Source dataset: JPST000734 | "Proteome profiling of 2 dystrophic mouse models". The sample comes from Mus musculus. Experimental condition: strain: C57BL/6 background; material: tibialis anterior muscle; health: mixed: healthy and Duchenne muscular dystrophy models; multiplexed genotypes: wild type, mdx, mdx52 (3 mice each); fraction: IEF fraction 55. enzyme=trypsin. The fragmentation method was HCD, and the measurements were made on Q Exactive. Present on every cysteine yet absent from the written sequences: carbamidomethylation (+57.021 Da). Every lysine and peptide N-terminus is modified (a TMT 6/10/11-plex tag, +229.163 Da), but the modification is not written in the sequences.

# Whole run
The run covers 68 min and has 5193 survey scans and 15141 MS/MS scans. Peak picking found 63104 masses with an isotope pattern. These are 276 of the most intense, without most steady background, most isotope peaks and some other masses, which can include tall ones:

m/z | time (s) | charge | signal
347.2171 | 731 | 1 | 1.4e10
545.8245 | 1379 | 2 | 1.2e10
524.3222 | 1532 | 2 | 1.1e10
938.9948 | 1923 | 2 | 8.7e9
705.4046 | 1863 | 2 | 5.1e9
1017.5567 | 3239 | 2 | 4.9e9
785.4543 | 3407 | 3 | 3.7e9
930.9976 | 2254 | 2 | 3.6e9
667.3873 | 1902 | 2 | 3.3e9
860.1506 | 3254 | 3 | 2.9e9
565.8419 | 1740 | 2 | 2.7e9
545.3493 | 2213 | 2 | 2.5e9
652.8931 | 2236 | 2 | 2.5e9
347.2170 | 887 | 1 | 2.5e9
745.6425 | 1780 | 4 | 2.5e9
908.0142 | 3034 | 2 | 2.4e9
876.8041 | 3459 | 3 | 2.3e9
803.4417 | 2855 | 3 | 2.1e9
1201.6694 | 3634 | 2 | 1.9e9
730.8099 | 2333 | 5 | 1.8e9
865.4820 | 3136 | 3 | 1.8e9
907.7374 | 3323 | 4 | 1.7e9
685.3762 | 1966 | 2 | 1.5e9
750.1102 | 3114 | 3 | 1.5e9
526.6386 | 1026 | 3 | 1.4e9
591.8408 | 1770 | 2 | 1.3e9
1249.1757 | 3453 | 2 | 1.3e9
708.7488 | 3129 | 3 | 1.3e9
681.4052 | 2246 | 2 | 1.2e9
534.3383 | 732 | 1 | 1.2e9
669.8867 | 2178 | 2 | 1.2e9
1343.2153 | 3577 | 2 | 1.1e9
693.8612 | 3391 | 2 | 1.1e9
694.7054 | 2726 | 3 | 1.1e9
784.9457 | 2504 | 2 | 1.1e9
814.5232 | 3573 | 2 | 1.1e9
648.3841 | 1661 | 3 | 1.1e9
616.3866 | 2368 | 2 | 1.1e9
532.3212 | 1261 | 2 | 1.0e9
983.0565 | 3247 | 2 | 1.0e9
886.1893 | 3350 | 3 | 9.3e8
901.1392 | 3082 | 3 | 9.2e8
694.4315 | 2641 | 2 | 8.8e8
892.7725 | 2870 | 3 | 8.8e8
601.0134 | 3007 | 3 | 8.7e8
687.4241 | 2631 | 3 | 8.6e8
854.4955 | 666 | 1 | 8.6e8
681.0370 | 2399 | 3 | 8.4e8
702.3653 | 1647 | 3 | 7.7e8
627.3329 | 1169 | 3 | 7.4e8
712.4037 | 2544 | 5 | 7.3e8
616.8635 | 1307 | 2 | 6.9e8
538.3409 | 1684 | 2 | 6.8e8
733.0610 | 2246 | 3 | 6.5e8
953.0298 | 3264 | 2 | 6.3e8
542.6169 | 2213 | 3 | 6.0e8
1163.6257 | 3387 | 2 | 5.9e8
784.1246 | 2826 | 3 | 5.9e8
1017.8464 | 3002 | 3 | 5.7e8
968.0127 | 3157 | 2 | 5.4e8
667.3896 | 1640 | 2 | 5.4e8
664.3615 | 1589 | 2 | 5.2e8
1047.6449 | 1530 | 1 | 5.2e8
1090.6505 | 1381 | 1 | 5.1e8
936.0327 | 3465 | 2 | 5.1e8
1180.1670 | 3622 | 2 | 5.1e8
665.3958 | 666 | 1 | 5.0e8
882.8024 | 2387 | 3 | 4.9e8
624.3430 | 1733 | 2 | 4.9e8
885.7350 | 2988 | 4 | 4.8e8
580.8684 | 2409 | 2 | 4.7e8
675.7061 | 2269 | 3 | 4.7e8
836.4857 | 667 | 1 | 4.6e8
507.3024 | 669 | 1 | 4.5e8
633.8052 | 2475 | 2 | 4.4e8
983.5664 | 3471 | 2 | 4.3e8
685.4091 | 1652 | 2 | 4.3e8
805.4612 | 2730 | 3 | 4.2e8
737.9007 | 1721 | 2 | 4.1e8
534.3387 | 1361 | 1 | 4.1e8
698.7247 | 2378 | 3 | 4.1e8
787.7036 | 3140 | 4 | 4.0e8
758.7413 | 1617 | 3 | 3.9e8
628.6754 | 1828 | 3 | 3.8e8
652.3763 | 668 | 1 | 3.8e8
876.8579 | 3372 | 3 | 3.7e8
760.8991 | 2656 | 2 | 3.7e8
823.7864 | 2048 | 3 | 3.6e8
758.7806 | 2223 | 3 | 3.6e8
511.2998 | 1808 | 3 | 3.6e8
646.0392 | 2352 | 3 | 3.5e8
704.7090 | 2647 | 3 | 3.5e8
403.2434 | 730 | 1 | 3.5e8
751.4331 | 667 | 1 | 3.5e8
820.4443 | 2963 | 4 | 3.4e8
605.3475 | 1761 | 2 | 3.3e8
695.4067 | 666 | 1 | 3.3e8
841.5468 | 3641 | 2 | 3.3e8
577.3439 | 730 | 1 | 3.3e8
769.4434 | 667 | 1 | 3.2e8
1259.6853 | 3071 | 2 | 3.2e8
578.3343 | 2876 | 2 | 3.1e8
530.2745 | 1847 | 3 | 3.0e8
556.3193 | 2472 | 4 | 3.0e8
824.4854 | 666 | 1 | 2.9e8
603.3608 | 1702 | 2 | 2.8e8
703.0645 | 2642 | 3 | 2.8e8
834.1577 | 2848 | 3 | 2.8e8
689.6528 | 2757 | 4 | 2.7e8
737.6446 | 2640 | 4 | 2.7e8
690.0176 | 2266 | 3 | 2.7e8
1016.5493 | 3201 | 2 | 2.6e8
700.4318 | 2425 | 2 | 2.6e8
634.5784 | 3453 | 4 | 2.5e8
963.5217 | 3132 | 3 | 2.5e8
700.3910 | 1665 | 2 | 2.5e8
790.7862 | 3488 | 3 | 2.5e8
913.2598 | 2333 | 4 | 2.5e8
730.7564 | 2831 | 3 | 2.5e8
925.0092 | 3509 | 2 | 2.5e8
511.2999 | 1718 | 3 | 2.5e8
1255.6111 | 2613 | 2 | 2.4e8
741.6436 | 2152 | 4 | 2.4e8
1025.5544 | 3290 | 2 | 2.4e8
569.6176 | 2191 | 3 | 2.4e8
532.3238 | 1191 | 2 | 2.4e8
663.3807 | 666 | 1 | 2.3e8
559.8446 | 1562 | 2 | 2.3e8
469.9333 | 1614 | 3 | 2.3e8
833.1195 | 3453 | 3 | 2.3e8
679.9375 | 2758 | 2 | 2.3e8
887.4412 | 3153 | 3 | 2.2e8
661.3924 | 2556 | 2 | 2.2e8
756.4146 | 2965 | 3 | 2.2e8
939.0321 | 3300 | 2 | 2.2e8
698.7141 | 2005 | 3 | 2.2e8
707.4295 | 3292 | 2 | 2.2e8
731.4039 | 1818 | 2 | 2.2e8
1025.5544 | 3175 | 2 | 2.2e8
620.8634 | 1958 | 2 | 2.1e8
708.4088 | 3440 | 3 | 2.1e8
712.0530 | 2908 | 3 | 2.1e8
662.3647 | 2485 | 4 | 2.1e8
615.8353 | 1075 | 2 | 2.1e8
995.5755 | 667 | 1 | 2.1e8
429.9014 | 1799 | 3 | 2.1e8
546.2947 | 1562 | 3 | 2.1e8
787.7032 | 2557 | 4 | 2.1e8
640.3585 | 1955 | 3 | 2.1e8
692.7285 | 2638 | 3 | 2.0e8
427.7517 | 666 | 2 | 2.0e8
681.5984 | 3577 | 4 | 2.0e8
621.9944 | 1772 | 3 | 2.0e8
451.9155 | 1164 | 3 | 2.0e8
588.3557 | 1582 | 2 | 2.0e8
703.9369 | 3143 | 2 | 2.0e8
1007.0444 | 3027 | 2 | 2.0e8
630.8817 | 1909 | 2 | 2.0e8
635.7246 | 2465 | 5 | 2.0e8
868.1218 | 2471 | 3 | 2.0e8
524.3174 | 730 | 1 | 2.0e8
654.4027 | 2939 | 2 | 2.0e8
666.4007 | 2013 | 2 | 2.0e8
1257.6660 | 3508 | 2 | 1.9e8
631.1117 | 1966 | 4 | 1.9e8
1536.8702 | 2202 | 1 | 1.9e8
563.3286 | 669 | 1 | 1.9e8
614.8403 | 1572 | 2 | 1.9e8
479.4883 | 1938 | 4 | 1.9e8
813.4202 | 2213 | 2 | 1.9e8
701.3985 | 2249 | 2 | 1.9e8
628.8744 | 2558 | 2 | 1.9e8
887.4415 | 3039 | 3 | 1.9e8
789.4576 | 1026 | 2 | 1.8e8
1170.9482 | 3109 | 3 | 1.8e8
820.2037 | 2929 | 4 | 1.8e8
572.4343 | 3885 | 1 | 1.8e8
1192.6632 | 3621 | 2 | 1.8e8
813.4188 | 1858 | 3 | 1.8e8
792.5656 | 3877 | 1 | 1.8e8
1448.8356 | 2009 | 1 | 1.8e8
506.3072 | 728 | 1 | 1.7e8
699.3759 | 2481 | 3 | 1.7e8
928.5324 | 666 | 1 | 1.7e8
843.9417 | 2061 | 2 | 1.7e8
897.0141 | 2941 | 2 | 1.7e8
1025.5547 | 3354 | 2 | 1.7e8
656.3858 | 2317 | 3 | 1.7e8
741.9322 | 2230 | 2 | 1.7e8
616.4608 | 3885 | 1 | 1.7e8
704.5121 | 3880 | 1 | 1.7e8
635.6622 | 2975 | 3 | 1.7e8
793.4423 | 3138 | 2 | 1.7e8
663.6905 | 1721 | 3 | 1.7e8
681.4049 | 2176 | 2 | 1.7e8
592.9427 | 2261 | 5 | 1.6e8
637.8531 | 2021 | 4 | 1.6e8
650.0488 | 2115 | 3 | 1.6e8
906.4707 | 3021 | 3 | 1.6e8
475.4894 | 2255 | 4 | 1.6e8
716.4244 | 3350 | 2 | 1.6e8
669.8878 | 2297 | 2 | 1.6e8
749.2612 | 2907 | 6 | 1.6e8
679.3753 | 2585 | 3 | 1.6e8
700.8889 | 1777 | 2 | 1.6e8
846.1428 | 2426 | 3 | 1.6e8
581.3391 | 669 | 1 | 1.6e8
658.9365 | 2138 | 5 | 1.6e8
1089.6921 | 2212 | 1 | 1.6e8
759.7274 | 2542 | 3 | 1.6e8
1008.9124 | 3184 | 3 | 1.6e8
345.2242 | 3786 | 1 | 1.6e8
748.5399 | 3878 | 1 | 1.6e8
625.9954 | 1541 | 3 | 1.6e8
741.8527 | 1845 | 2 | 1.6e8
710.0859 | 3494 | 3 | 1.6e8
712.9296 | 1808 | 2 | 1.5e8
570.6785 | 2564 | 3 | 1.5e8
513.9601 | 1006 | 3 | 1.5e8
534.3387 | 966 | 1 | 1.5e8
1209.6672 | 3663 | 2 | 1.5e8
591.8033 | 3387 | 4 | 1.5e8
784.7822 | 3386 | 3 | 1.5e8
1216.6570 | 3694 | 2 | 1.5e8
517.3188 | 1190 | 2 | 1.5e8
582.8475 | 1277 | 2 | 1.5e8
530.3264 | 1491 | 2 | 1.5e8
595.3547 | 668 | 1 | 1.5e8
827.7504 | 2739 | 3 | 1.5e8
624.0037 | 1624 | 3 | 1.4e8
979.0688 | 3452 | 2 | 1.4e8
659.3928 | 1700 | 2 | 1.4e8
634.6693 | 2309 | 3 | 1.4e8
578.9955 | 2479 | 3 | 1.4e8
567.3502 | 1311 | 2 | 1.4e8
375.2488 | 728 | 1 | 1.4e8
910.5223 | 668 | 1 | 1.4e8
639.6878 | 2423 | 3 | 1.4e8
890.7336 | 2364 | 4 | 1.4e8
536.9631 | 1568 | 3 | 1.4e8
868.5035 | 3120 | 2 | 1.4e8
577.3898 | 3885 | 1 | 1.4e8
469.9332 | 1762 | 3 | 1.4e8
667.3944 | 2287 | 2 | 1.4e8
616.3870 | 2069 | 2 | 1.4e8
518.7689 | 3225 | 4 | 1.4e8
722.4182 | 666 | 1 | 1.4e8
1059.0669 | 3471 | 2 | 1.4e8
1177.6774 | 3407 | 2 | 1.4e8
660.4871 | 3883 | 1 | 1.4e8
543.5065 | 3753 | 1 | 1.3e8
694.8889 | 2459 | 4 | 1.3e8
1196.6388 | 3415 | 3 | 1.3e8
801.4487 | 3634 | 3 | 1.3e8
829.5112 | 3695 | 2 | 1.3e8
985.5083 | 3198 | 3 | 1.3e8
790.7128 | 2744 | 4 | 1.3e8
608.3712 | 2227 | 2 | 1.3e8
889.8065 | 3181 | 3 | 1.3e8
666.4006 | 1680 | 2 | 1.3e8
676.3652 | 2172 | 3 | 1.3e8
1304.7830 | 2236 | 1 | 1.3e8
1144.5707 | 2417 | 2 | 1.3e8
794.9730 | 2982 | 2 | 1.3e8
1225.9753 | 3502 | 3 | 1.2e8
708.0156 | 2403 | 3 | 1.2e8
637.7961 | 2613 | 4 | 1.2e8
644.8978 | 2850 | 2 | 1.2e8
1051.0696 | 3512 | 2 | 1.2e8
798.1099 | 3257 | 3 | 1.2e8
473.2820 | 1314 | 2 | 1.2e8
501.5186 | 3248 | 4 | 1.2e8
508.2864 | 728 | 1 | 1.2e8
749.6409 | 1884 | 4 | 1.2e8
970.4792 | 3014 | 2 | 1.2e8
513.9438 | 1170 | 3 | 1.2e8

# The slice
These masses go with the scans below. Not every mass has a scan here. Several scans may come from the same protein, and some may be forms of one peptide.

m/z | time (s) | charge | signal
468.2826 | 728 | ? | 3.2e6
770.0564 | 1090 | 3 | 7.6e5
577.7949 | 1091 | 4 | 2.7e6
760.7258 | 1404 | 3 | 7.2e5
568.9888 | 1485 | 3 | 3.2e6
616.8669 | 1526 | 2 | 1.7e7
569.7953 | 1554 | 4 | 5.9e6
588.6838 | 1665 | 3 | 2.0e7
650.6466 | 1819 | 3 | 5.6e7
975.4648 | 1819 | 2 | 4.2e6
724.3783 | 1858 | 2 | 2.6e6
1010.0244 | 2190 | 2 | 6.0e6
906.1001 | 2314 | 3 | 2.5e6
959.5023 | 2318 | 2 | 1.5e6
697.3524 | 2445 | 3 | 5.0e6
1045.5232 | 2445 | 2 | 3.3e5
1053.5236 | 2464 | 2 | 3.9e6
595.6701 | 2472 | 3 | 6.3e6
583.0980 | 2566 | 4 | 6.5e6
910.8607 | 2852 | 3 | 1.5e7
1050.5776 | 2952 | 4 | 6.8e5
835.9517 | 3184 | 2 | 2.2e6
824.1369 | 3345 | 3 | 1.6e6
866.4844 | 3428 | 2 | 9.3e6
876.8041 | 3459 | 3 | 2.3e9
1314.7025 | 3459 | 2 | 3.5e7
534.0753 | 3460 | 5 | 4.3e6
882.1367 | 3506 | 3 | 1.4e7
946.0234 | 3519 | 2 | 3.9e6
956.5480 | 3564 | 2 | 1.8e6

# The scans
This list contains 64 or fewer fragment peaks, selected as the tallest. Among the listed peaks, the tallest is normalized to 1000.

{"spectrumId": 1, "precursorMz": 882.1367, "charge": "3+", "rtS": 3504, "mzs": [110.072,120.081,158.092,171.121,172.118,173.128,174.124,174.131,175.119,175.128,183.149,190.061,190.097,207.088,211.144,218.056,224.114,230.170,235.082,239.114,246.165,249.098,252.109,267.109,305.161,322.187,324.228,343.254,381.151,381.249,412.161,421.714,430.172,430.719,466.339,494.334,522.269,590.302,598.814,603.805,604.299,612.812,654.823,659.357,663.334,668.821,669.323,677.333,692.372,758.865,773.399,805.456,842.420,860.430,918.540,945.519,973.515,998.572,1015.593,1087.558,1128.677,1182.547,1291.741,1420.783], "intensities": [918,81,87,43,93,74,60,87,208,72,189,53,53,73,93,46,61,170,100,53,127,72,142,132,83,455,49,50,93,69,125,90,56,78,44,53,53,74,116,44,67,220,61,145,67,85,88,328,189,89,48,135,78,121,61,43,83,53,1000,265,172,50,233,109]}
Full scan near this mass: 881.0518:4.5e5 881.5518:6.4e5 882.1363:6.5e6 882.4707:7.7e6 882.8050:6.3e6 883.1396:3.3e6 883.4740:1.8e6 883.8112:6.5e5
Sequences that fit: no confident match

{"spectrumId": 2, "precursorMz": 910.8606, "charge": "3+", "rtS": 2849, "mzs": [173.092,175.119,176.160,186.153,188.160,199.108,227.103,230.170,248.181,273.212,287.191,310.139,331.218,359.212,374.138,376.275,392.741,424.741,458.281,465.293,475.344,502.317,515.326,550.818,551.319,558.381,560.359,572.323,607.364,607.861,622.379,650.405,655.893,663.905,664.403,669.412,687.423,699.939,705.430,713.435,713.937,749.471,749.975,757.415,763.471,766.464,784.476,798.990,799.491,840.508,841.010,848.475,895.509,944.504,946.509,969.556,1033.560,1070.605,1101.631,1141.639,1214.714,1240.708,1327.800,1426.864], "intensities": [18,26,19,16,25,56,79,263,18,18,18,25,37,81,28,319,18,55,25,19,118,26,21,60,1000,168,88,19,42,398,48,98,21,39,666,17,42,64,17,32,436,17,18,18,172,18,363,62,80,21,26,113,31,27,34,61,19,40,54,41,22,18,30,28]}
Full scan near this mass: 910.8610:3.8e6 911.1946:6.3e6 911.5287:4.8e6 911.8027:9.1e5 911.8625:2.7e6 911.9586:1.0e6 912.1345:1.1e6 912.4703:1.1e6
Sequences that fit:
1) EVNKGDILVVATGQPEM[Oxidation]VK: 99%
Protein: C-1-tetrahydrofolate synthase, cytoplasmic (Mthfd1, Q922D8)
Annotation:
376.275 → y1
475.344 → y2
622.379 → y3
848.475 → y5
424.741 → y5(2+)
1033.560 → y7
359.212 → b1
458.281 → b2
572.323 → b3
465.293 → b4(2+)
1101.631 → b6
551.319 → b6(2+)
1214.714 → b7
607.861 → b7(2+)
1327.800 → b8
664.403 → b8(2+)
1426.864 → b9
713.937 → b9(2+)
763.471 → b10(2+)
798.990 → b11(2+)
558.381 → y3-CH4SO
687.423 → y4-CH4SO
784.476 → y5-CH4SO
392.741 → y5-CH4SO(2+)
969.556 → y7-CH4SO
1070.605 → y8-CH4SO
1141.639 → y9-CH4SO
1240.708 → y10-CH4SO
655.893 → b8-NH3(2+)
705.430 → b9-NH3(2+)
840.508 → b12-H2O(2+)
331.218 → a1
173.092 → internal AT
199.108 → internal PE-CO
227.103 → internal PE
374.138 → internal PEM[Oxidation]
230.170 → cleaved tag
799.491 → b11(2+) iso1
841.010 → b12-H2O(2+) iso1

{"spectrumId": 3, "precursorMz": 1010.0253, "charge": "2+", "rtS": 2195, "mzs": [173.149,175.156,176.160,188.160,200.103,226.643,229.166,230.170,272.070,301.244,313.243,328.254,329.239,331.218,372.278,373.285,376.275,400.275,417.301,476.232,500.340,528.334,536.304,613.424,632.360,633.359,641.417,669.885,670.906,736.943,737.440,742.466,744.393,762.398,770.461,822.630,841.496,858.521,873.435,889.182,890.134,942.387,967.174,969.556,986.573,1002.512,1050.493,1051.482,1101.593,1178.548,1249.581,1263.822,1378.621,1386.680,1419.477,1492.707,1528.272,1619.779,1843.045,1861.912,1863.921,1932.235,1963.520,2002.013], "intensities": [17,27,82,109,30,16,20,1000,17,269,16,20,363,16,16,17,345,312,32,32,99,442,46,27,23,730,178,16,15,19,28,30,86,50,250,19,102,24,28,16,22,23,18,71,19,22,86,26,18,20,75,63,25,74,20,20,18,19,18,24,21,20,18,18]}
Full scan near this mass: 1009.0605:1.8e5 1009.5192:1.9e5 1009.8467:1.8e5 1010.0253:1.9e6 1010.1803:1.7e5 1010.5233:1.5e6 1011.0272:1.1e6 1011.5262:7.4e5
Sequences that fit:
1) VAQLEAQCQEPCK: 99%
Protein: Fibrinogen gamma chain (Fgg, Q8VCM7)
Annotation:
376.275 → y1
536.304 → y2
633.359 → y3
762.398 → y4
1050.493 → y6
1178.548 → y7
1249.581 → y8
1378.621 → y9
1619.779 → y11
329.239 → b1
400.275 → b2
528.334 → b3
641.417 → b4
770.461 → b5
841.496 → b6
969.556 → b7
1386.680 → b10
744.393 → y4-H2O
873.435 → y5-NH3
301.244 → a1
372.278 → a2
500.340 → a3
613.424 → a4
742.466 → a5
200.103 → internal AQ
230.170 → cleaved tag

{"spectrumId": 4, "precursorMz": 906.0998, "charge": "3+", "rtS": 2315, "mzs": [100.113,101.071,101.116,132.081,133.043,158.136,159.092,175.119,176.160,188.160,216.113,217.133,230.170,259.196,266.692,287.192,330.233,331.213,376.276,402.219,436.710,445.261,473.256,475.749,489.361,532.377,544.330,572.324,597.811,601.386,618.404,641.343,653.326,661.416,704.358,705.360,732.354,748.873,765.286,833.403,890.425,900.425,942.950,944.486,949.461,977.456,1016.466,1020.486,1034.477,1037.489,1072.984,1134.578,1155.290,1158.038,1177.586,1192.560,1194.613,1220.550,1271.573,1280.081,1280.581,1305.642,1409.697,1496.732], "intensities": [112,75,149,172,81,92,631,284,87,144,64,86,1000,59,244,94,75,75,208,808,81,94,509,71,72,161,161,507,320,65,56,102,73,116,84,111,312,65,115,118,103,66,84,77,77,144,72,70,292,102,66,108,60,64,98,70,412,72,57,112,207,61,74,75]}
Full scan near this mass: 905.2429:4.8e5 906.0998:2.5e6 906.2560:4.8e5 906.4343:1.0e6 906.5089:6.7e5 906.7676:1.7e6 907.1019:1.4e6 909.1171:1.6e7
Sequences that fit:
1) GDAVCTGSGWSSQPFCEEKR: 99%
Protein: Complement factor H (Cfh, P06909)
Annotation:
175.119 → y1
532.377 → y2
266.692 → y2(2+)
661.416 → y3
331.213 → y3(2+)
475.749 → y5(2+)
1194.613 → y7
597.811 → y7(2+)
1409.697 → y9
705.360 → y9(2+)
1496.732 → y10
748.873 → y10(2+)
1072.984 → y16(2+)
1158.038 → y18(2+)
287.192 → b1
402.219 → b2
473.256 → b3
572.324 → b4
732.354 → b5
833.403 → b6
890.425 → b7
977.456 → b8
1034.477 → b9
1220.550 → b10
1177.586 → y7-NH3
1305.642 → y8-NH3
653.326 → y8-NH3(2+)
1016.466 → b9-H2O
259.196 → a1
445.261 → a3
544.330 → a4
704.358 → a5
949.461 → a8
1192.560 → a10
900.425 → prec-NH3(3+)
101.071 → Q immonium
133.043 → C(cam) immonium
159.092 → W immonium
230.170 → cleaved tag

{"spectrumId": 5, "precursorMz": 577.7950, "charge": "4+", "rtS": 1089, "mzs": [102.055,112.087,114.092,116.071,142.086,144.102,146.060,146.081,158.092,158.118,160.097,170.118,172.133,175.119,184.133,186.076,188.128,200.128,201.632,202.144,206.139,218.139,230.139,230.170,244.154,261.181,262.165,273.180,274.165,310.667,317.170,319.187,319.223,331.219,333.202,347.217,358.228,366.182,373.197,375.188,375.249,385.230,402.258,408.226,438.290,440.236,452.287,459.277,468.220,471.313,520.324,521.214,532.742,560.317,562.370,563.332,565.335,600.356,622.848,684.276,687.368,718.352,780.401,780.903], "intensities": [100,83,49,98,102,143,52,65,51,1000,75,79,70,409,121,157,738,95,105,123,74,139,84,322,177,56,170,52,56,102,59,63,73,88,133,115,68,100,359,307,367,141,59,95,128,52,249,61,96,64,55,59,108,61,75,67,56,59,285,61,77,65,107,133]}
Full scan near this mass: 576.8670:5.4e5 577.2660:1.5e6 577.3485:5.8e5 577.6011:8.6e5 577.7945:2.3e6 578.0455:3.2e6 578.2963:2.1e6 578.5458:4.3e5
Sequences that fit:
1) TQSKPEDEADEW[Dioxidation]ARR: 90%
Protein: LIM domain-binding protein 3 (Ldb3, Q9JKS4)
Annotation:
175.119 → y1
402.258 → y3
201.632 → y3(2+)
310.667 → y4(2+)
375.188 → y5(2+)
468.220 → y7(2+)
532.742 → y8(2+)
331.219 → b1
459.277 → b2
452.287 → b4(2+)
565.335 → b6(2+)
622.848 → b7(2+)
687.368 → b8(2+)
780.401 → b10(2+)
158.092 → y1-NH3
385.230 → y3-NH3
366.182 → y5-H2O(2+)
102.055 → E immonium
112.087 → R-NH3 immonium
230.170 → cleaved tag
780.903 → b10(2+) iso1

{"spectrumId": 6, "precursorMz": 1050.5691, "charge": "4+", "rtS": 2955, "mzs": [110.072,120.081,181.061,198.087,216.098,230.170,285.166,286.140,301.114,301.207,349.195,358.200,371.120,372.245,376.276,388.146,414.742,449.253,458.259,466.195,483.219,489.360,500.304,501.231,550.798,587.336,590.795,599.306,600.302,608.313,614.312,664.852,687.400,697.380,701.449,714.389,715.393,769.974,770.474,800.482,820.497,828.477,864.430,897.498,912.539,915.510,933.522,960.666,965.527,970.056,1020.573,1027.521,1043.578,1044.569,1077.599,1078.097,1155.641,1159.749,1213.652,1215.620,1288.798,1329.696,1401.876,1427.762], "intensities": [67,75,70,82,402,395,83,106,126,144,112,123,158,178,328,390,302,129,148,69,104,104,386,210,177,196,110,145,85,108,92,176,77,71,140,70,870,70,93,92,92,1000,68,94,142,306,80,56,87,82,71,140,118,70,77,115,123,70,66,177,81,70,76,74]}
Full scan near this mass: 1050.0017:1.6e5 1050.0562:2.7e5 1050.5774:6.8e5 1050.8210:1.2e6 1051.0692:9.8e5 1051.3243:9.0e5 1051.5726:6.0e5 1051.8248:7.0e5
Sequences that fit:
1) AAQSQLSQGDLVVAIDGVNTDTM[Oxidation]THLEAQNKIK: 99%
Protein: LIM domain-binding protein 3 (Ldb3, Q9JKS4)
Annotation:
376.276 → y1
489.360 → y2
960.666 → y4
1159.749 → y6
1288.798 → y7
1401.876 → y8
701.449 → y8(2+)
769.974 → y9(2+)
820.497 → y10(2+)
301.207 → b1
372.245 → b2
500.304 → b3
587.336 → b4
715.393 → b5
828.477 → b6
915.510 → b7
1043.578 → b8
1215.620 → b10
1427.762 → b12
697.380 → b5-H2O
897.498 → b7-H2O
687.400 → a5
800.482 → a6
198.087 → internal QS-H2O
216.098 → internal QS
286.140 → internal GDL
301.114 → internal QGD
388.146 → internal SQGD
110.072 → H immonium
230.170 → cleaved tag
770.474 → y9(2+) iso1

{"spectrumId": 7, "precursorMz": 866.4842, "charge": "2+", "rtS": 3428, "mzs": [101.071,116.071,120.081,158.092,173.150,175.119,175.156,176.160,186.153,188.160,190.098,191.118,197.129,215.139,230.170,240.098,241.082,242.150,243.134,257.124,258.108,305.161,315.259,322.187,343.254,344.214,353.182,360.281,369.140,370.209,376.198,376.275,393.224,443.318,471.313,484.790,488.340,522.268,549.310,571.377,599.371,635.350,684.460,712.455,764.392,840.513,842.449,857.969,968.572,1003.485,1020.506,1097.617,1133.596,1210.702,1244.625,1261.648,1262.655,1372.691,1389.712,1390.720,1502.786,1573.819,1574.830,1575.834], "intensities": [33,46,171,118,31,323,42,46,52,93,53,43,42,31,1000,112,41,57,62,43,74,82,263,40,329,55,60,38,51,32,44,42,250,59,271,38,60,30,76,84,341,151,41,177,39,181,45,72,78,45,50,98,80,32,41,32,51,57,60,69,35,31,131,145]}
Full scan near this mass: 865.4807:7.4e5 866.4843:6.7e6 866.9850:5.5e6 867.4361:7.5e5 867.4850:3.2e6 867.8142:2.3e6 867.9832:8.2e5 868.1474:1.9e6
Sequences that fit:
1) LQQLQQELEAFR: 99%
Protein: Tyrosine-protein phosphatase non-receptor type 23 (Ptpn23, Q6PB44)
Annotation:
175.119 → y1
322.187 → y2
393.224 → y3
522.268 → y4
635.350 → y5
764.392 → y6
1020.506 → y8
1133.596 → y9
1261.648 → y10
1389.712 → y11
343.254 → b1
471.313 → b2
599.371 → b3
712.455 → b4
840.513 → b5
968.572 → b6
1097.617 → b7
1210.702 → b8
158.092 → y1-NH3
305.161 → y2-NH3
376.198 → y3-NH3
1003.485 → y8-NH3
1244.625 → y10-NH3
1372.691 → y11-NH3
315.259 → a1
443.318 → a2
571.377 → a3
684.460 → a4
857.969 → prec-NH3(2+)
215.139 → internal EL-CO
240.098 → internal QE-H2O
242.150 → internal QL
243.134 → internal EL
257.124 → internal QQ
258.108 → internal QE
370.209 → internal QQL
101.071 → Q immonium
120.081 → F immonium
230.170 → cleaved tag
1390.720 → y11 iso1

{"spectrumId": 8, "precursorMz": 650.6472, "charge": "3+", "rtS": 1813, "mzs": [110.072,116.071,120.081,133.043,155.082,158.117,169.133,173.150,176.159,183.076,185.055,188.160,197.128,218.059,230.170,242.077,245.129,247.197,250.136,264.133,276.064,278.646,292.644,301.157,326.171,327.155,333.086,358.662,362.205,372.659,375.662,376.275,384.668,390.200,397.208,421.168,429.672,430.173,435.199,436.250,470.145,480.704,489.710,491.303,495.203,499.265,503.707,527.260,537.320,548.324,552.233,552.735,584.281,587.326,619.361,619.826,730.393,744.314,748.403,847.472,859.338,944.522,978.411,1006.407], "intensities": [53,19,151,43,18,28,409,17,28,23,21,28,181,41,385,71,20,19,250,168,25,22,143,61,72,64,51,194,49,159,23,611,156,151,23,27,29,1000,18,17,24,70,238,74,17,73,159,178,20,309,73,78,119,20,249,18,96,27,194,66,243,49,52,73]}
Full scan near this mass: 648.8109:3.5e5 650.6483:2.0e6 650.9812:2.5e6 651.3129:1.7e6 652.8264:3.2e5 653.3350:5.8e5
Sequences that fit:
1) CHGCDFPVEAGDK: 99%
Protein: LIM domain-binding protein 3 (Ldb3, Q9JKS4)
Annotation:
376.275 → y1
491.303 → y2
548.324 → y3
619.361 → y4
748.403 → y5
847.472 → y6
944.522 → y7
390.200 → b1
527.260 → b2
264.133 → b2(2+)
584.281 → b3
292.644 → b3(2+)
744.314 → b4
372.659 → b4(2+)
859.338 → b5
430.173 → b5(2+)
1006.407 → b6
503.707 → b6(2+)
552.233 → b7(2+)
730.393 → y5-H2O
421.168 → b5-H2O(2+)
362.205 → a1
499.265 → a2
978.411 → a6
169.133 → internal PV-CO
197.128 → internal PV
218.059 → internal GC
245.129 → internal FP
276.064 → internal CD
326.171 → internal PVE
333.086 → internal GCD
397.208 → internal PVEA
470.145 → internal HGCD
110.072 → H immonium
120.081 → F immonium
133.043 → C(cam) immonium
230.170 → cleaved tag
552.735 → b7(2+) iso1

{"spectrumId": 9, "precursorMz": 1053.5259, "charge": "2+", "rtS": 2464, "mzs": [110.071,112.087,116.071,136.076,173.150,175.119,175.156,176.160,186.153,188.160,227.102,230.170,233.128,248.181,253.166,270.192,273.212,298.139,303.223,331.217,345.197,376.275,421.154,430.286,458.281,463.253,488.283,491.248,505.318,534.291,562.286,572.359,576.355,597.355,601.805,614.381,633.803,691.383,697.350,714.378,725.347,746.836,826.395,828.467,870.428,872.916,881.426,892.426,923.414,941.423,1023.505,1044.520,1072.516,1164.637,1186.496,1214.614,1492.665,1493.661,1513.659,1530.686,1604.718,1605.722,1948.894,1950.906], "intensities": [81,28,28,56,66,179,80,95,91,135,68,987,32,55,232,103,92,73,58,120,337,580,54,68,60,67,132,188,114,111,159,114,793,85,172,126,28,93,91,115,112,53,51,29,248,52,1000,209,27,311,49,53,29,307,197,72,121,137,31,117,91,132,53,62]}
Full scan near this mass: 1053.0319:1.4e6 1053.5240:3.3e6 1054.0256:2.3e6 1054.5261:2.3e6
Sequences that fit:
1) DIRPYCYW[Dioxidation]DAEK: 90%
Protein: Aspartate aminotransferase, cytoplasmic (Got1, P05201)
Annotation:
376.275 → y1
505.318 → y2
576.355 → y3
691.383 → y4
1072.516 → y6
1492.665 → y9
746.836 → y9(2+)
881.426 → y11(2+)
345.197 → b1
458.281 → b2
614.381 → b3
1530.686 → b9
892.426 → y5-NH3
872.916 → y11-NH3(2+)
597.355 → b3-NH3
1513.659 → b9-NH3
430.286 → a2
1044.520 → prec-H2O(2+)
270.192 → internal IR
421.154 → internal PYC
112.087 → R-NH3 immonium
136.076 → Y immonium
230.170 → cleaved tag
1493.661 → y9 iso1

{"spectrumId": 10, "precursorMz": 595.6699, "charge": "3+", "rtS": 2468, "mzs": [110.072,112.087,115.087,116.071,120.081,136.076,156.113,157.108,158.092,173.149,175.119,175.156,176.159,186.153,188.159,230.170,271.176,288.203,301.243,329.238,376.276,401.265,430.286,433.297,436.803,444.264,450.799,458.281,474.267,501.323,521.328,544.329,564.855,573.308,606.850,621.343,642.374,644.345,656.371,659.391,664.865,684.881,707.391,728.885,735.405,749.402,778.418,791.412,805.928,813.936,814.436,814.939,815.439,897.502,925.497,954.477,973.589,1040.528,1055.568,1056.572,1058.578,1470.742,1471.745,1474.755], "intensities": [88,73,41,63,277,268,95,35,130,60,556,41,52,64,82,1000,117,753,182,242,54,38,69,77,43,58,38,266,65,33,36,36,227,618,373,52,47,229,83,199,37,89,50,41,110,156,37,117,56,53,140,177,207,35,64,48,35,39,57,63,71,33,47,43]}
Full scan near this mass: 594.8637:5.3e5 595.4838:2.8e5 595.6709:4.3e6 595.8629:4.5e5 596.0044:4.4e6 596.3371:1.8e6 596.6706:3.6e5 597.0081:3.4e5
Sequences that fit:
1) VEDAFYKGELR: 99%
Protein: Mitochondrial transcription rescue factor 1 (Mtres1, Q9CQF4)
Annotation:
175.119 → y1
288.203 → y2
474.267 → y4
606.850 → y8(2+)
728.885 → y10(2+)
329.238 → b1
458.281 → b2
573.308 → b3
644.345 → b4
791.412 → b5
954.477 → b6
656.371 → b7(2+)
684.881 → b8(2+)
749.402 → b9(2+)
157.108 → y1-H2O
158.092 → y1-NH3
271.176 → y2-NH3
301.243 → a1
430.286 → a2
521.328 → internal YK
544.329 → internal KGE
707.391 → internal YKGE
112.087 → R-NH3 immonium
120.081 → F immonium
136.076 → Y immonium
230.170 → cleaved tag

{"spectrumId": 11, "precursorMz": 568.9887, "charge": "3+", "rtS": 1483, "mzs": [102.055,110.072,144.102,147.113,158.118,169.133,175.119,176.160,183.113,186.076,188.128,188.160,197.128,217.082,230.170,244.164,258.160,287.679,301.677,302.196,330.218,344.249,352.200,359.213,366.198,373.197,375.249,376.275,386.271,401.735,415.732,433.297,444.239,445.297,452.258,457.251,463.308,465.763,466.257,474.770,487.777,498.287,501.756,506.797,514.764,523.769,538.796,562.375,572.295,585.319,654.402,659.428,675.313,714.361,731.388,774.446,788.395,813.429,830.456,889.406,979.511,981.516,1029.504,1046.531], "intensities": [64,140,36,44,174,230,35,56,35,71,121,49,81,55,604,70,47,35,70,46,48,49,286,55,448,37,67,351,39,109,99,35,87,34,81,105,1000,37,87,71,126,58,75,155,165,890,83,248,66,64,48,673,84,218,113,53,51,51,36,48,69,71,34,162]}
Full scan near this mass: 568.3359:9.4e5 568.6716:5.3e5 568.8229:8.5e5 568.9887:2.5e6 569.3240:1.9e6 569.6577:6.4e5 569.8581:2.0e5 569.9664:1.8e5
Sequences that fit:
1) RESEVTDPVSK: 99%
Protein: Xin actin-binding repeat-containing protein 1 (Xirp1, O70373)
Annotation:
376.275 → y1
463.308 → y2
562.375 → y3
659.428 → y4
330.218 → y4(2+)
386.271 → b1
258.160 → b2(2+)
301.677 → b3(2+)
731.388 → b4
366.198 → b4(2+)
830.456 → b5
415.732 → b5(2+)
466.257 → b6(2+)
1046.531 → b7
523.769 → b7(2+)
572.295 → b8(2+)
445.297 → y2-H2O
498.287 → b2-NH3
585.319 → b3-NH3
714.361 → b4-NH3
813.429 → b5-NH3
457.251 → b6-H2O(2+)
1029.504 → b7-NH3
514.764 → b7-H2O(2+)
169.133 → internal PV-CO
197.128 → internal PV
217.082 → internal ES
102.055 → E immonium
230.170 → cleaved tag

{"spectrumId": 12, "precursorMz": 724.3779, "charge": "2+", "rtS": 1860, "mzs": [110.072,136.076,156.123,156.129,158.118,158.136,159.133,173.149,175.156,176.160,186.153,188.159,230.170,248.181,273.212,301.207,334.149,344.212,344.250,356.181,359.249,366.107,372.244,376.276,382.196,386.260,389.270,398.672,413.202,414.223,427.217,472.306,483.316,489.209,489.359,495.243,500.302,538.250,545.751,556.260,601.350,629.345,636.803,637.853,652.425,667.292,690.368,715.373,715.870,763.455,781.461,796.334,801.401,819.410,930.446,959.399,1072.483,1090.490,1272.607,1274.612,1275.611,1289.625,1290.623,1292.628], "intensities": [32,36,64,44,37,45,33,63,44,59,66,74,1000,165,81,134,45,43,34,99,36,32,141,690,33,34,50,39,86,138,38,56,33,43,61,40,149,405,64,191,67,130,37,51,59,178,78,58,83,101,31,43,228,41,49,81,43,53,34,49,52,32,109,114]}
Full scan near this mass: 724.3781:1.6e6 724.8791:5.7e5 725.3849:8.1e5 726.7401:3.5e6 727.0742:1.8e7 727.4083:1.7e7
Sequences that fit:
1) AAQEEYIK with a calcium ion in place of two protons (+37.947 Da); the site is not settled: 90%
Protein: Fructose-bisphosphate aldolase A (Aldoa, P05064)
Annotation:
376.276 → y1
489.359 → y2
652.425 → y3
781.461 → y4
301.207 → b1
372.244 → b2
500.302 → b3
667.292 → b4
796.334 → b5
959.399 → b6
1072.483 → b7
359.249 → y1-NH3
763.455 → y4-H2O
930.446 → y5-H2O
273.212 → a1
344.250 → a2
472.306 → a3
715.373 → prec-H2O(2+)
715.870 → prec-NH3(2+)
136.076 → Y immonium
230.170 → cleaved tag

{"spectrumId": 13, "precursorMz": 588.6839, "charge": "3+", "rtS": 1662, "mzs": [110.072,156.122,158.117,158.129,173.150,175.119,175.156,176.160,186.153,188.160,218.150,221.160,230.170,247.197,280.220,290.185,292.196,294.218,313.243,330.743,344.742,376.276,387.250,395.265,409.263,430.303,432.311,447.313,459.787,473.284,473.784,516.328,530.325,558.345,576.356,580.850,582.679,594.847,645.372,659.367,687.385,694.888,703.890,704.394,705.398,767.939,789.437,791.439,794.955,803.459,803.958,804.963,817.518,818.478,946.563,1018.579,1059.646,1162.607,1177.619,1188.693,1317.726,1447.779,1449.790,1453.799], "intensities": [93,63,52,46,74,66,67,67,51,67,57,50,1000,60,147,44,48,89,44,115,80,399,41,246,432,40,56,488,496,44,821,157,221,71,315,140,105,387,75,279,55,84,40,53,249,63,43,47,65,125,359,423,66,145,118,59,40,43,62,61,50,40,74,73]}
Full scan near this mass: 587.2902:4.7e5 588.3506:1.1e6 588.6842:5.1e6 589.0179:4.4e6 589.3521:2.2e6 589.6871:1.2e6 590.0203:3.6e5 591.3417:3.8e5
Sequences that fit:
1) KGTVASGEEAK: 80%
Protein: Chromodomain-helicase-DNA-binding protein 2 (Chd2, E9PZM4), if the peptide is right
Annotation:
376.276 → y1
447.313 → y2
576.356 → y3
705.398 → y4
1177.619 → y10
294.218 → b1(2+)
1059.646 → b7
530.325 → b7(2+)
1188.693 → b8
594.847 → b8(2+)
1317.726 → b9
659.367 → b9(2+)
694.888 → b10(2+)
558.345 → y3-H2O
687.385 → y4-H2O
582.679 → prec-H2O(3+)
230.170 → cleaved tag

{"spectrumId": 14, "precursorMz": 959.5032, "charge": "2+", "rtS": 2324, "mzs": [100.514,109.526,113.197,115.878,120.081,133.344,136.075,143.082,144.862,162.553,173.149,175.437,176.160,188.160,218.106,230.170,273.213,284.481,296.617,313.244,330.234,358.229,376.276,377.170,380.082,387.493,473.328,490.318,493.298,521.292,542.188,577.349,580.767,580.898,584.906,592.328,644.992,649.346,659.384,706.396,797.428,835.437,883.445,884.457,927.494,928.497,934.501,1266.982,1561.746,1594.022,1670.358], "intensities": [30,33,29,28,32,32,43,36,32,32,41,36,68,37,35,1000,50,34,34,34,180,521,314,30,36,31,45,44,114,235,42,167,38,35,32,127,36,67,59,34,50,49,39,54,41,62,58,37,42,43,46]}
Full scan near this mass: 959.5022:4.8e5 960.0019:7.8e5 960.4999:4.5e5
Sequences that fit:
1) QYAGFSTVEESNK: 99%
Protein: Methylmalonyl-CoA mutase, mitochondrial (Mmut, P16332)
Annotation:
376.276 → y1
490.318 → y2
577.349 → y3
706.396 → y4
835.437 → y5
934.501 → y6
358.229 → b1
521.292 → b2
592.328 → b3
649.346 → b4
883.445 → b6
330.234 → a1
493.298 → a2
120.081 → F immonium
136.075 → Y immonium
230.170 → cleaved tag

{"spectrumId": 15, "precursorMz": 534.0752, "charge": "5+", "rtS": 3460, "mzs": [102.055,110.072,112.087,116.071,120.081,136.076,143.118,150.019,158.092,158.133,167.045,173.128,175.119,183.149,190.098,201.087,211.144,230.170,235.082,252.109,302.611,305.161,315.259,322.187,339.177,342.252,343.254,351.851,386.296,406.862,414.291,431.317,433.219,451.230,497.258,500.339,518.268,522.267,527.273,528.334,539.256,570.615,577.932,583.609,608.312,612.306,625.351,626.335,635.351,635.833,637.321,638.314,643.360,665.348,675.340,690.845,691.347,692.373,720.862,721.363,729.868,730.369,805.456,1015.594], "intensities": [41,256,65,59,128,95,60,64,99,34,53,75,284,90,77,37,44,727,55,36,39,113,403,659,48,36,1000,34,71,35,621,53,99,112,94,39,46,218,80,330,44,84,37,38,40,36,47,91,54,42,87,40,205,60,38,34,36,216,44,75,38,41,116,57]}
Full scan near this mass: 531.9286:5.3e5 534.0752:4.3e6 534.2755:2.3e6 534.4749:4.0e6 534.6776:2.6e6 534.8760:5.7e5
Sequences that fit:
1) IANDNSLNHEYLPILGLAEFR, carrying a calcium ion in place of two protons (+37.947 Da) at an undetermined site: 90%
Protein: Aspartate aminotransferase, cytoplasmic (Got1, P05201)
Annotation:
175.119 → y1
322.187 → y2
451.230 → y3
522.267 → y4
635.351 → y5
692.373 → y6
805.456 → y7
1015.594 → y9
729.868 → y12(2+)
570.615 → y14(3+)
608.312 → y15(3+)
637.321 → y16(3+)
675.340 → y17(3+)
343.254 → b1
414.291 → b2
528.334 → b3
643.360 → b4
158.092 → y1-NH3
305.161 → y2-NH3
433.219 → y3-H2O
720.862 → y12-H2O(2+)
625.351 → b4-H2O
626.335 → b4-NH3
315.259 → a1
386.296 → a2
500.339 → a3
183.149 → internal LP-CO
201.087 → internal AE
211.144 → internal LP
252.109 → internal NH
102.055 → E immonium
110.072 → H immonium
112.087 → R-NH3 immonium
120.081 → F immonium
136.076 → Y immonium
230.170 → cleaved tag
721.363 → y12-H2O(2+) iso1
730.369 → y12(2+) iso1

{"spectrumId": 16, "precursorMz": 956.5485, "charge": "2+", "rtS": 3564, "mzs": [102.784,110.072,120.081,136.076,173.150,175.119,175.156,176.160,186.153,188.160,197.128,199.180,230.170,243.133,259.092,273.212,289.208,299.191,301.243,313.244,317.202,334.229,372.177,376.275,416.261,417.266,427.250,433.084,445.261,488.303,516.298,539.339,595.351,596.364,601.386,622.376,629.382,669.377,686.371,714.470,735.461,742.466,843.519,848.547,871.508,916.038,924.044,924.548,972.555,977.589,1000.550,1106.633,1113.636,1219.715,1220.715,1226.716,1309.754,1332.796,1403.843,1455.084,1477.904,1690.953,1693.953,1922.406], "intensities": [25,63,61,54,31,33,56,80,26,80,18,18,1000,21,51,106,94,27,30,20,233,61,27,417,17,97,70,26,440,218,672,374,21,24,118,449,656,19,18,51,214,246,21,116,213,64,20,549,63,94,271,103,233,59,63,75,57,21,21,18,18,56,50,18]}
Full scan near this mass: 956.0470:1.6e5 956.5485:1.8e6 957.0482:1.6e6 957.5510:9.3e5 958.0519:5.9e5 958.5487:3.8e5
Sequences that fit:
1) SQALIEELLM[Oxidation]YK: 99%
Protein: Regulation of nuclear pre-mRNA domain-containing protein 2 (Rprd2, Q6NXI6)
Annotation:
376.275 → y1
539.339 → y2
686.371 → y3
317.202 → b1
445.261 → b2
516.298 → b3
629.382 → b4
742.466 → b5
871.508 → b6
1000.550 → b7
1113.636 → b8
1226.716 → b9
622.376 → y3-CH4SO
735.461 → y4-CH4SO
848.547 → y5-CH4SO
977.589 → y6-CH4SO
1106.633 → y7-CH4SO
1219.715 → y8-CH4SO
1332.796 → y9-CH4SO
1403.843 → y10-CH4SO
427.250 → b2-H2O
1309.754 → b10-CH4SO
289.208 → a1
417.266 → a2
488.303 → a3
601.386 → a4
714.470 → a5
843.519 → a6
972.555 → a7
924.548 → prec-CH4SO(2+)
243.133 → internal IE
259.092 → internal EE
372.177 → internal IEE
136.076 → Y immonium
230.170 → cleaved tag
1220.715 → y8-CH4SO iso1

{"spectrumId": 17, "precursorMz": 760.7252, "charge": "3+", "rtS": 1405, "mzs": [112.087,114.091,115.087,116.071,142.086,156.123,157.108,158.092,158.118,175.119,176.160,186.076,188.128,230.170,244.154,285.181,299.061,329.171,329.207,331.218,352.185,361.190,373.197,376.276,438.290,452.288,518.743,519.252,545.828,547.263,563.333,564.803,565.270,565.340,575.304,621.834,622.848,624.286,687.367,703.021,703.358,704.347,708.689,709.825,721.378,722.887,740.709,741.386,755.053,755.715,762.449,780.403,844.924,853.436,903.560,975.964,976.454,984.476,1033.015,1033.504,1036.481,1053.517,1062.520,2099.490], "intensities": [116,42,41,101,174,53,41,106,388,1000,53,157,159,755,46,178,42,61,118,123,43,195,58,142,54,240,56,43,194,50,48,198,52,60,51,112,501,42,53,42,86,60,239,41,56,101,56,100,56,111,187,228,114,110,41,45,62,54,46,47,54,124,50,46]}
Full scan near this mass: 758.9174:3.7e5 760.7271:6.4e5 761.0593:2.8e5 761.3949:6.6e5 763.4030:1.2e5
Against scan 5, this peptide measures about 28.00 Da lighter. Recurring here: that scan's b1, b4(2+), b6(2+), b7(2+), b8(2+), b10(2+) and y1. Shifted by that mass, divided by the ion's charge: that scan's y5(2+) to 361.190, y8(2+) to 518.743.
Sequences that fit:
1) TQSKPEDEADEW[Trp->Kynurenin]ARR: 65%
Protein: LIM domain-binding protein 3 (Ldb3, Q9JKS4), if the peptide is right
Annotation:
175.119 → y1
721.378 → y5
361.190 → y5(2+)
1036.481 → y8
518.743 → y8(2+)
331.218 → b1
903.560 → b4
452.288 → b4(2+)
565.340 → b6(2+)
622.848 → b7(2+)
687.367 → b8(2+)
722.887 → b9(2+)
780.403 → b10(2+)
844.924 → b11(2+)
157.108 → y1-H2O
158.092 → y1-NH3
575.304 → y4-NH3
703.358 → y5-H2O
704.347 → y5-NH3
352.185 → y5-H2O(2+)
755.053 → prec-NH3(3+)
547.263 → internal EW[Trp->Kynurenin]AR
112.087 → R-NH3 immonium
230.170 → cleaved tag

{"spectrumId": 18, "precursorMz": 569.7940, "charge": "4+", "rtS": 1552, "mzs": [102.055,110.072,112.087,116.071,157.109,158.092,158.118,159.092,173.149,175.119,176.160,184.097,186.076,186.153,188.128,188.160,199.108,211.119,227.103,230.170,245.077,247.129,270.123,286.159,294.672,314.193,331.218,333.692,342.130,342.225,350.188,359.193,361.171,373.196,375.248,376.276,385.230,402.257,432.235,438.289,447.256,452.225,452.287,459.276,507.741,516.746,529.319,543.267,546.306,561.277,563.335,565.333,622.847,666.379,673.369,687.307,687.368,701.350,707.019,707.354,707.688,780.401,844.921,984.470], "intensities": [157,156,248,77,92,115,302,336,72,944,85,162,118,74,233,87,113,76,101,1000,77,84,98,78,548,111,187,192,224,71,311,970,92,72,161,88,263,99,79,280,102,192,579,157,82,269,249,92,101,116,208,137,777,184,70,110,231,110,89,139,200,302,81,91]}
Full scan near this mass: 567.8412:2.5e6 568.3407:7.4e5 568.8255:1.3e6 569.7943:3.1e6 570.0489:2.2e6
Relative to scan 5, this peptide measures about 32.00 Da lighter. The peaks in common include scan 5's b2, b4(2+), b6(2+), b7(2+), b8(2+), b10(2+), y1 and y3. Moved by the same mass, divided by the ion's charge: that scan's y4(2+) to 294.672, y5(2+) to 359.193, y7(2+) to 452.225, y8(2+) to 516.746.
Sequences that fit:
1) TQSKPEDEADEWARR: 90%
Protein: LIM domain-binding protein 3 (Ldb3, Q9JKS4)
Annotation:
175.119 → y1
402.257 → y3
294.672 → y4(2+)
359.193 → y5(2+)
452.225 → y7(2+)
516.746 → y8(2+)
687.307 → y11(2+)
331.218 → b1
459.276 → b2
546.306 → b3
452.287 → b4(2+)
565.333 → b6(2+)
622.847 → b7(2+)
687.368 → b8(2+)
780.401 → b10(2+)
844.921 → b11(2+)
701.350 → b14(3+)
157.109 → y1-H2O
158.092 → y1-NH3
314.193 → y2-NH3
385.230 → y3-NH3
286.159 → y4-NH3(2+)
350.188 → y5-H2O(2+)
507.741 → y8-H2O(2+)
199.108 → internal PE-CO
227.103 → internal PE
245.077 → internal ED
342.130 → internal PED
543.267 → internal EWAR
102.055 → E immonium
112.087 → R-NH3 immonium
159.092 → W immonium
230.170 → cleaved tag

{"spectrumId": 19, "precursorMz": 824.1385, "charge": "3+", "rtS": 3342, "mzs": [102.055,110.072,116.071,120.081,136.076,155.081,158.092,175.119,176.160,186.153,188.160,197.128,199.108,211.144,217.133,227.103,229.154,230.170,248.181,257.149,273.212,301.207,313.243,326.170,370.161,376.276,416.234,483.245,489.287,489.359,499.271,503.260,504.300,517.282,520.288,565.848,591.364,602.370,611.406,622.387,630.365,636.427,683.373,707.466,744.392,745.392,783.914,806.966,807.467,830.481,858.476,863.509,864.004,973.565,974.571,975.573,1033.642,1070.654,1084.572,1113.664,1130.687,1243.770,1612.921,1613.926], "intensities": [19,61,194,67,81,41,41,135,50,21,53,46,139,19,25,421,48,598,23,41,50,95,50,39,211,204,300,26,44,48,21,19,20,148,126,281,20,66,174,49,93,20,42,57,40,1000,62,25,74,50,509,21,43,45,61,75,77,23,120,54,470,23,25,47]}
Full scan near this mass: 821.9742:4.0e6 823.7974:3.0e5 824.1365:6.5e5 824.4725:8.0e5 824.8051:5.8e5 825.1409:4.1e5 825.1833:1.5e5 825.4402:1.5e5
Sequences that fit:
1) ADTLDLPEE[Methyl]LPGVKPFTR: 85%
Protein: Methylmalonyl-CoA mutase, mitochondrial (Mmut, P16332)
Annotation:
175.119 → y1
520.288 → y4
1033.642 → y7
1130.687 → y8
565.848 → y8(2+)
1243.770 → y9
622.387 → y9(2+)
1612.921 → y12
806.966 → y12(2+)
863.509 → y13(2+)
301.207 → b1
416.234 → b2
517.282 → b3
630.365 → b4
745.392 → b5
858.476 → b6
1084.572 → b8
158.092 → y1-NH3
503.260 → y4-NH3
1113.664 → y8-NH3
499.271 → b3-H2O
273.212 → a1
489.287 → a3
602.370 → a4
830.481 → a6
155.081 → internal PG
199.108 → internal PE-CO
211.144 → internal LP
227.103 → internal PE
229.154 → internal E[Methyl]L-CO
257.149 → internal E[Methyl]L
326.170 → internal DLP
370.161 → internal PEE[Methyl]
483.245 → internal LPEE[Methyl]
611.406 → internal PGVK
102.055 → E immonium
120.081 → F immonium
230.170 → cleaved tag
864.004 → y13(2+) iso1
1613.926 → y12 iso1

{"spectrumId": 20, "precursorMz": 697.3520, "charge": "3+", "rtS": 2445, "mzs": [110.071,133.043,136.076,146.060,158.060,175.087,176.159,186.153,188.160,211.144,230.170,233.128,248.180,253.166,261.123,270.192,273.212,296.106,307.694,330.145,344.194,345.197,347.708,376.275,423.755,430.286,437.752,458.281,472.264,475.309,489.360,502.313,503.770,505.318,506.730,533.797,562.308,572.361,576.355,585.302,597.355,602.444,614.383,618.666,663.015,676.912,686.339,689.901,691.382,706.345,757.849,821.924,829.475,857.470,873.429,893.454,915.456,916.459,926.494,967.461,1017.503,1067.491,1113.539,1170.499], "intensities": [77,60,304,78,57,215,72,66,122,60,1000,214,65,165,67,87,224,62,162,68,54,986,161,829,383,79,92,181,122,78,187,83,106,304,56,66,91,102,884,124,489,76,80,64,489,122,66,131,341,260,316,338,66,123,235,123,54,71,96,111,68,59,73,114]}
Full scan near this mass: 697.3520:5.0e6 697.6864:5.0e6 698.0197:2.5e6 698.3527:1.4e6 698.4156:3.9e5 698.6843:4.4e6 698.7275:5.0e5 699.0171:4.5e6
Relative to scan 9, the neutral mass is about 16.00 Da lighter. Shared peaks include that scan's b1, b2, b3, y1, y2, y3 and y4. Shifted by that mass, divided by the ion's charge: scan 9's y11(2+) to 873.429.
Sequences that fit:
1) DIRPYCYW[Oxidation]DAEK: 90%
Protein: Aspartate aminotransferase, cytoplasmic (Got1, P05201)
Annotation:
376.275 → y1
505.318 → y2
253.166 → y2(2+)
576.355 → y3
691.382 → y4
893.454 → y5
873.429 → y11(2+)
345.197 → b1
458.281 → b2
614.383 → b3
307.694 → b3(2+)
437.752 → b5(2+)
757.849 → b9(2+)
597.355 → b3-NH3
347.708 → b4-NH3(2+)
857.470 → b5-NH3
1017.503 → b6-NH3
430.286 → a2
233.128 → internal PY-CO
261.123 → internal PY
270.192 → internal IR
133.043 → C(cam) immonium
136.076 → Y immonium
230.170 → cleaved tag

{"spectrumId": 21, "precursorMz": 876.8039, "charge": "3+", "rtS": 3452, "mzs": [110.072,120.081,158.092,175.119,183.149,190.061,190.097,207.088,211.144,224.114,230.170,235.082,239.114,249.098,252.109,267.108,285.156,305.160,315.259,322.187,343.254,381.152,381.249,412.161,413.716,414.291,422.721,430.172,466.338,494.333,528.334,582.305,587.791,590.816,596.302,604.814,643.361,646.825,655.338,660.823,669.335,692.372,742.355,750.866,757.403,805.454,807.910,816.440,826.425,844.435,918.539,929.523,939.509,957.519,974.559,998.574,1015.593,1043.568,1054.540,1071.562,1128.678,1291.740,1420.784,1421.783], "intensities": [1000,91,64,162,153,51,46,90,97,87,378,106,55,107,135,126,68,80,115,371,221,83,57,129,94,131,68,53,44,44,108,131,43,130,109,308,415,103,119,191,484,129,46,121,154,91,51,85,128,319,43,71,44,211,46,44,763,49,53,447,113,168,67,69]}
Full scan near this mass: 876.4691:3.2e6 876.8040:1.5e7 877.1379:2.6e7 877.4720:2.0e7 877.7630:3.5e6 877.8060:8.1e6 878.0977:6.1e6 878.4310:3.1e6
Relative to scan 15, the neutral mass is about 37.95 Da lighter. The peaks in common include that scan's b2, b3, b4, y1, y2, y6, y7 and y9.
Sequences that fit:
1) IANDNSLNHEYLPILGLAEFR: 99%
Protein: Aspartate aminotransferase, cytoplasmic (Got1, P05201)
Annotation:
175.119 → y1
322.187 → y2
692.372 → y6
805.454 → y7
918.539 → y8
1015.593 → y9
1128.678 → y10
1291.740 → y11
1420.784 → y12
343.254 → b1
414.291 → b2
528.334 → b3
643.361 → b4
757.403 → b5
844.435 → b6
957.519 → b7
1071.562 → b8
604.814 → b9(2+)
669.335 → b10(2+)
750.866 → b11(2+)
158.092 → y1-NH3
305.160 → y2-NH3
998.574 → y9-NH3
826.425 → b6-H2O
939.509 → b7-H2O
1054.540 → b8-NH3
596.302 → b9-NH3(2+)
660.823 → b10-NH3(2+)
742.355 → b11-NH3(2+)
315.259 → a1
816.440 → a6
929.523 → a7
1043.568 → a8
183.149 → internal LP-CO
211.144 → internal LP
224.114 → internal NH-CO
239.114 → internal HE-CO
249.098 → internal HE-H2O
252.109 → internal NH
267.108 → internal HE
381.152 → internal NHE
381.249 → internal PILG
412.161 → internal HEY-H2O
430.172 → internal HEY
494.333 → internal PILGL
110.072 → H immonium
120.081 → F immonium
230.170 → cleaved tag
1421.783 → y12 iso1

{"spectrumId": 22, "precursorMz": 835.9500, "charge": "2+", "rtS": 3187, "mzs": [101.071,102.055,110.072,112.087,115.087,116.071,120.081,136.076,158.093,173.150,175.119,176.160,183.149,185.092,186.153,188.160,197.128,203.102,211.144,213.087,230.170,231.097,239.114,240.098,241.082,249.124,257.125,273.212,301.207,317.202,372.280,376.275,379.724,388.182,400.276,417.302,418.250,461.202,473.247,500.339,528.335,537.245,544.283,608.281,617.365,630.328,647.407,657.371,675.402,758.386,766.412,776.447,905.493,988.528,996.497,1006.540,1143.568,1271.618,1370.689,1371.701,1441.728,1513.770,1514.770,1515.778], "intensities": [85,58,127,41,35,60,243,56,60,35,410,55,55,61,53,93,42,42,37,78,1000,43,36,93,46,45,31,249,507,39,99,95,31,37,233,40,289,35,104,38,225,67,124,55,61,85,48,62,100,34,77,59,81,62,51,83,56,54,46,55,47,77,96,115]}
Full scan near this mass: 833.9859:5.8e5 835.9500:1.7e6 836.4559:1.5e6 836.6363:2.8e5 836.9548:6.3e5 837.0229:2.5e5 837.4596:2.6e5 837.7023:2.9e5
Sequences that fit:
1) AVQFTETFLTER: 99%
Protein: Short transient receptor potential channel 4-associated protein (Trpc4ap, Q9JLV2)
Annotation:
175.119 → y1
766.412 → y6
996.497 → y8
1143.568 → y9
1271.618 → y10
1370.689 → y11
301.207 → b1
400.276 → b2
528.335 → b3
675.402 → b4
776.447 → b5
905.493 → b6
1006.540 → b7
158.093 → y1-NH3
388.182 → y3-NH3
988.528 → b7-H2O
273.212 → a1
372.280 → a2
500.339 → a3
647.407 → a4
203.102 → internal TE-CO
213.087 → internal TE-H2O
231.097 → internal TE
249.124 → internal FT
101.071 → Q immonium
102.055 → E immonium
112.087 → R-NH3 immonium
120.081 → F immonium
230.170 → cleaved tag
1371.701 → y11 iso1

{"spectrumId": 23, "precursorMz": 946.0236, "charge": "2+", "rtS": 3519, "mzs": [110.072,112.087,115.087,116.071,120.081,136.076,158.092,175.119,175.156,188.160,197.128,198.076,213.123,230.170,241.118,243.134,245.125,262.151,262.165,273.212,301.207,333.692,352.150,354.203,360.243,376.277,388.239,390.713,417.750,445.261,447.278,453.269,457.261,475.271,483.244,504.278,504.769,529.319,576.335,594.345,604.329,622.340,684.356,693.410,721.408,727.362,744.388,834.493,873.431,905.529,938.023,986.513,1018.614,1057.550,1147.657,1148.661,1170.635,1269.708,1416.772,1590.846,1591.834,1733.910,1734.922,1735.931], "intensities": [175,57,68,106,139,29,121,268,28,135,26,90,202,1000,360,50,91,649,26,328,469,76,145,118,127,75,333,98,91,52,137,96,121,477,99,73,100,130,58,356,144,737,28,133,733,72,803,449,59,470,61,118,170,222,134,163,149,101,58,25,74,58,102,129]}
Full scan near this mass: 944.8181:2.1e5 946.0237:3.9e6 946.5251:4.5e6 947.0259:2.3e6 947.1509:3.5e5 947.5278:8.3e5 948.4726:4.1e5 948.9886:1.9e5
Sequences that fit:
1) ASSFVLALEPE[Methyl]LESR: 85%
Protein: Dolichyl-diphosphooligosaccharide--protein glycosyltransferase subunit 1 (Rpn1, Q91YQ5)
Annotation:
175.119 → y1
262.151 → y2
504.278 → y4
744.388 → y6
873.431 → y7
986.513 → y8
1057.550 → y9
1170.635 → y10
1269.708 → y11
1416.772 → y12
1590.846 → y14
301.207 → b1
388.239 → b2
475.271 → b3
622.340 → b4
721.408 → b5
834.493 → b6
905.529 → b7
1018.614 → b8
1147.657 → b9
158.092 → y1-NH3
245.125 → y2-NH3
727.362 → y6-NH3
457.261 → b3-H2O
604.329 → b4-H2O
273.212 → a1
360.243 → a2
447.278 → a3
594.345 → a4
693.410 → a5
213.123 → internal PE[Methyl]-CO
241.118 → internal PE[Methyl]
243.134 → internal LE
354.203 → internal PE[Methyl]L
483.244 → internal LEPE[Methyl]
112.087 → R-NH3 immonium
120.081 → F immonium
230.170 → cleaved tag
1148.661 → b9 iso1

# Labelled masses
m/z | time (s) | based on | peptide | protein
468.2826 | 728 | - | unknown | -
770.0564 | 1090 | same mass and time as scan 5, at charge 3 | TQSKPEDEADEW[Dioxidation]ARR | Ldb3
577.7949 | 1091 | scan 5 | TQSKPEDEADEW[Dioxidation]ARR | Ldb3
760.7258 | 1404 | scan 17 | TQSKPEDEADEW[Trp->Kynurenin]ARR (uncertain) | Ldb3, if the peptide is right
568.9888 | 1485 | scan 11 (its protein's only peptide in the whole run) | RESEVTDPVSK | Xirp1 (rests on one peptide)
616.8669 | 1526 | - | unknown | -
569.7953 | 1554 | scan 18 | TQSKPEDEADEWARR | Ldb3
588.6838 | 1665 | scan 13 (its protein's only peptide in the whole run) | KGTVASGEEAK (uncertain) | Chd2, if the peptide is right (rests on one peptide)
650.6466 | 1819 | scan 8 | CHGCDFPVEAGDK | Ldb3
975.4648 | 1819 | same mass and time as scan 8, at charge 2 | CHGCDFPVEAGDK | Ldb3
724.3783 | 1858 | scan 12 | AAQEEYIK with a calcium ion in place of two protons (+37.947 Da); the site is not settled | Aldoa
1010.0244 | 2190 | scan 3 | VAQLEAQCQEPCK | Fgg
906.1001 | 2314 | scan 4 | GDAVCTGSGWSSQPFCEEKR | Cfh
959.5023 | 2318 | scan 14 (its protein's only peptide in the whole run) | QYAGFSTVEESNK | Mmut (rests on one peptide)
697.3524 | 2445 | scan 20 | DIRPYCYW[Oxidation]DAEK | Got1
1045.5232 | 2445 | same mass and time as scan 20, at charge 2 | DIRPYCYW[Oxidation]DAEK | Got1
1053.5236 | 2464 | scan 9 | DIRPYCYW[Dioxidation]DAEK | Got1
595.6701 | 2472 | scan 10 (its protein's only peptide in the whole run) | VEDAFYKGELR | Mtres1 (rests on one peptide)
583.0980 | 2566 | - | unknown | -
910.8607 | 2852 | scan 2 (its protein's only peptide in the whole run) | EVNKGDILVVATGQPEM[Oxidation]VK | Mthfd1 (rests on one peptide)
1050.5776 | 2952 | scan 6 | AAQSQLSQGDLVVAIDGVNTDTM[Oxidation]THLEAQNKIK | Ldb3
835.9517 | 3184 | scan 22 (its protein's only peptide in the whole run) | AVQFTETFLTER | Trpc4ap (rests on one peptide)
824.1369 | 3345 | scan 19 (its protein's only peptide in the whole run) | ADTLDLPEE[Methyl]LPGVKPFTR | Mmut (rests on one peptide)
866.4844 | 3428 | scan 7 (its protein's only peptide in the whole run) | LQQLQQELEAFR | Ptpn23 (rests on one peptide)
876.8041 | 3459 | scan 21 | IANDNSLNHEYLPILGLAEFR | Got1
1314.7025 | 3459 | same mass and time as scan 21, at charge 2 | IANDNSLNHEYLPILGLAEFR | Got1
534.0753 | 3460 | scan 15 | IANDNSLNHEYLPILGLAEFR, carrying a calcium ion in place of two protons (+37.947 Da) at an undetermined site | Got1
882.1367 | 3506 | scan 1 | unknown | -
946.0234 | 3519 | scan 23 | ASSFVLALEPE[Methyl]LESR | Rpn1
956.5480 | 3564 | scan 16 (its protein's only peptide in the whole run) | SQALIEELLM[Oxidation]YK | Rprd2 (rests on one peptide)

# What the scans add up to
- Scans 5, 6, 8 and 18: 3 peptides of LIM domain-binding protein 3 (Ldb3, Q9JKS4). These scans cover residues 38-70, 249-263 and 665-677 of its 723 residues. Scan 17 may belong here too.
- Scans 9, 15, 20 and 21: 2 peptides of Aspartate aminotransferase, cytoplasmic (Got1, P05201). These scans cover residues 61-81 and 155-166 of its 413 residues.
- Scans 14 and 19: 2 peptides of Methylmalonyl-CoA mutase, mitochondrial (Mmut, P16332). These scans cover residues 74-91 and 107-119 of its 748 residues.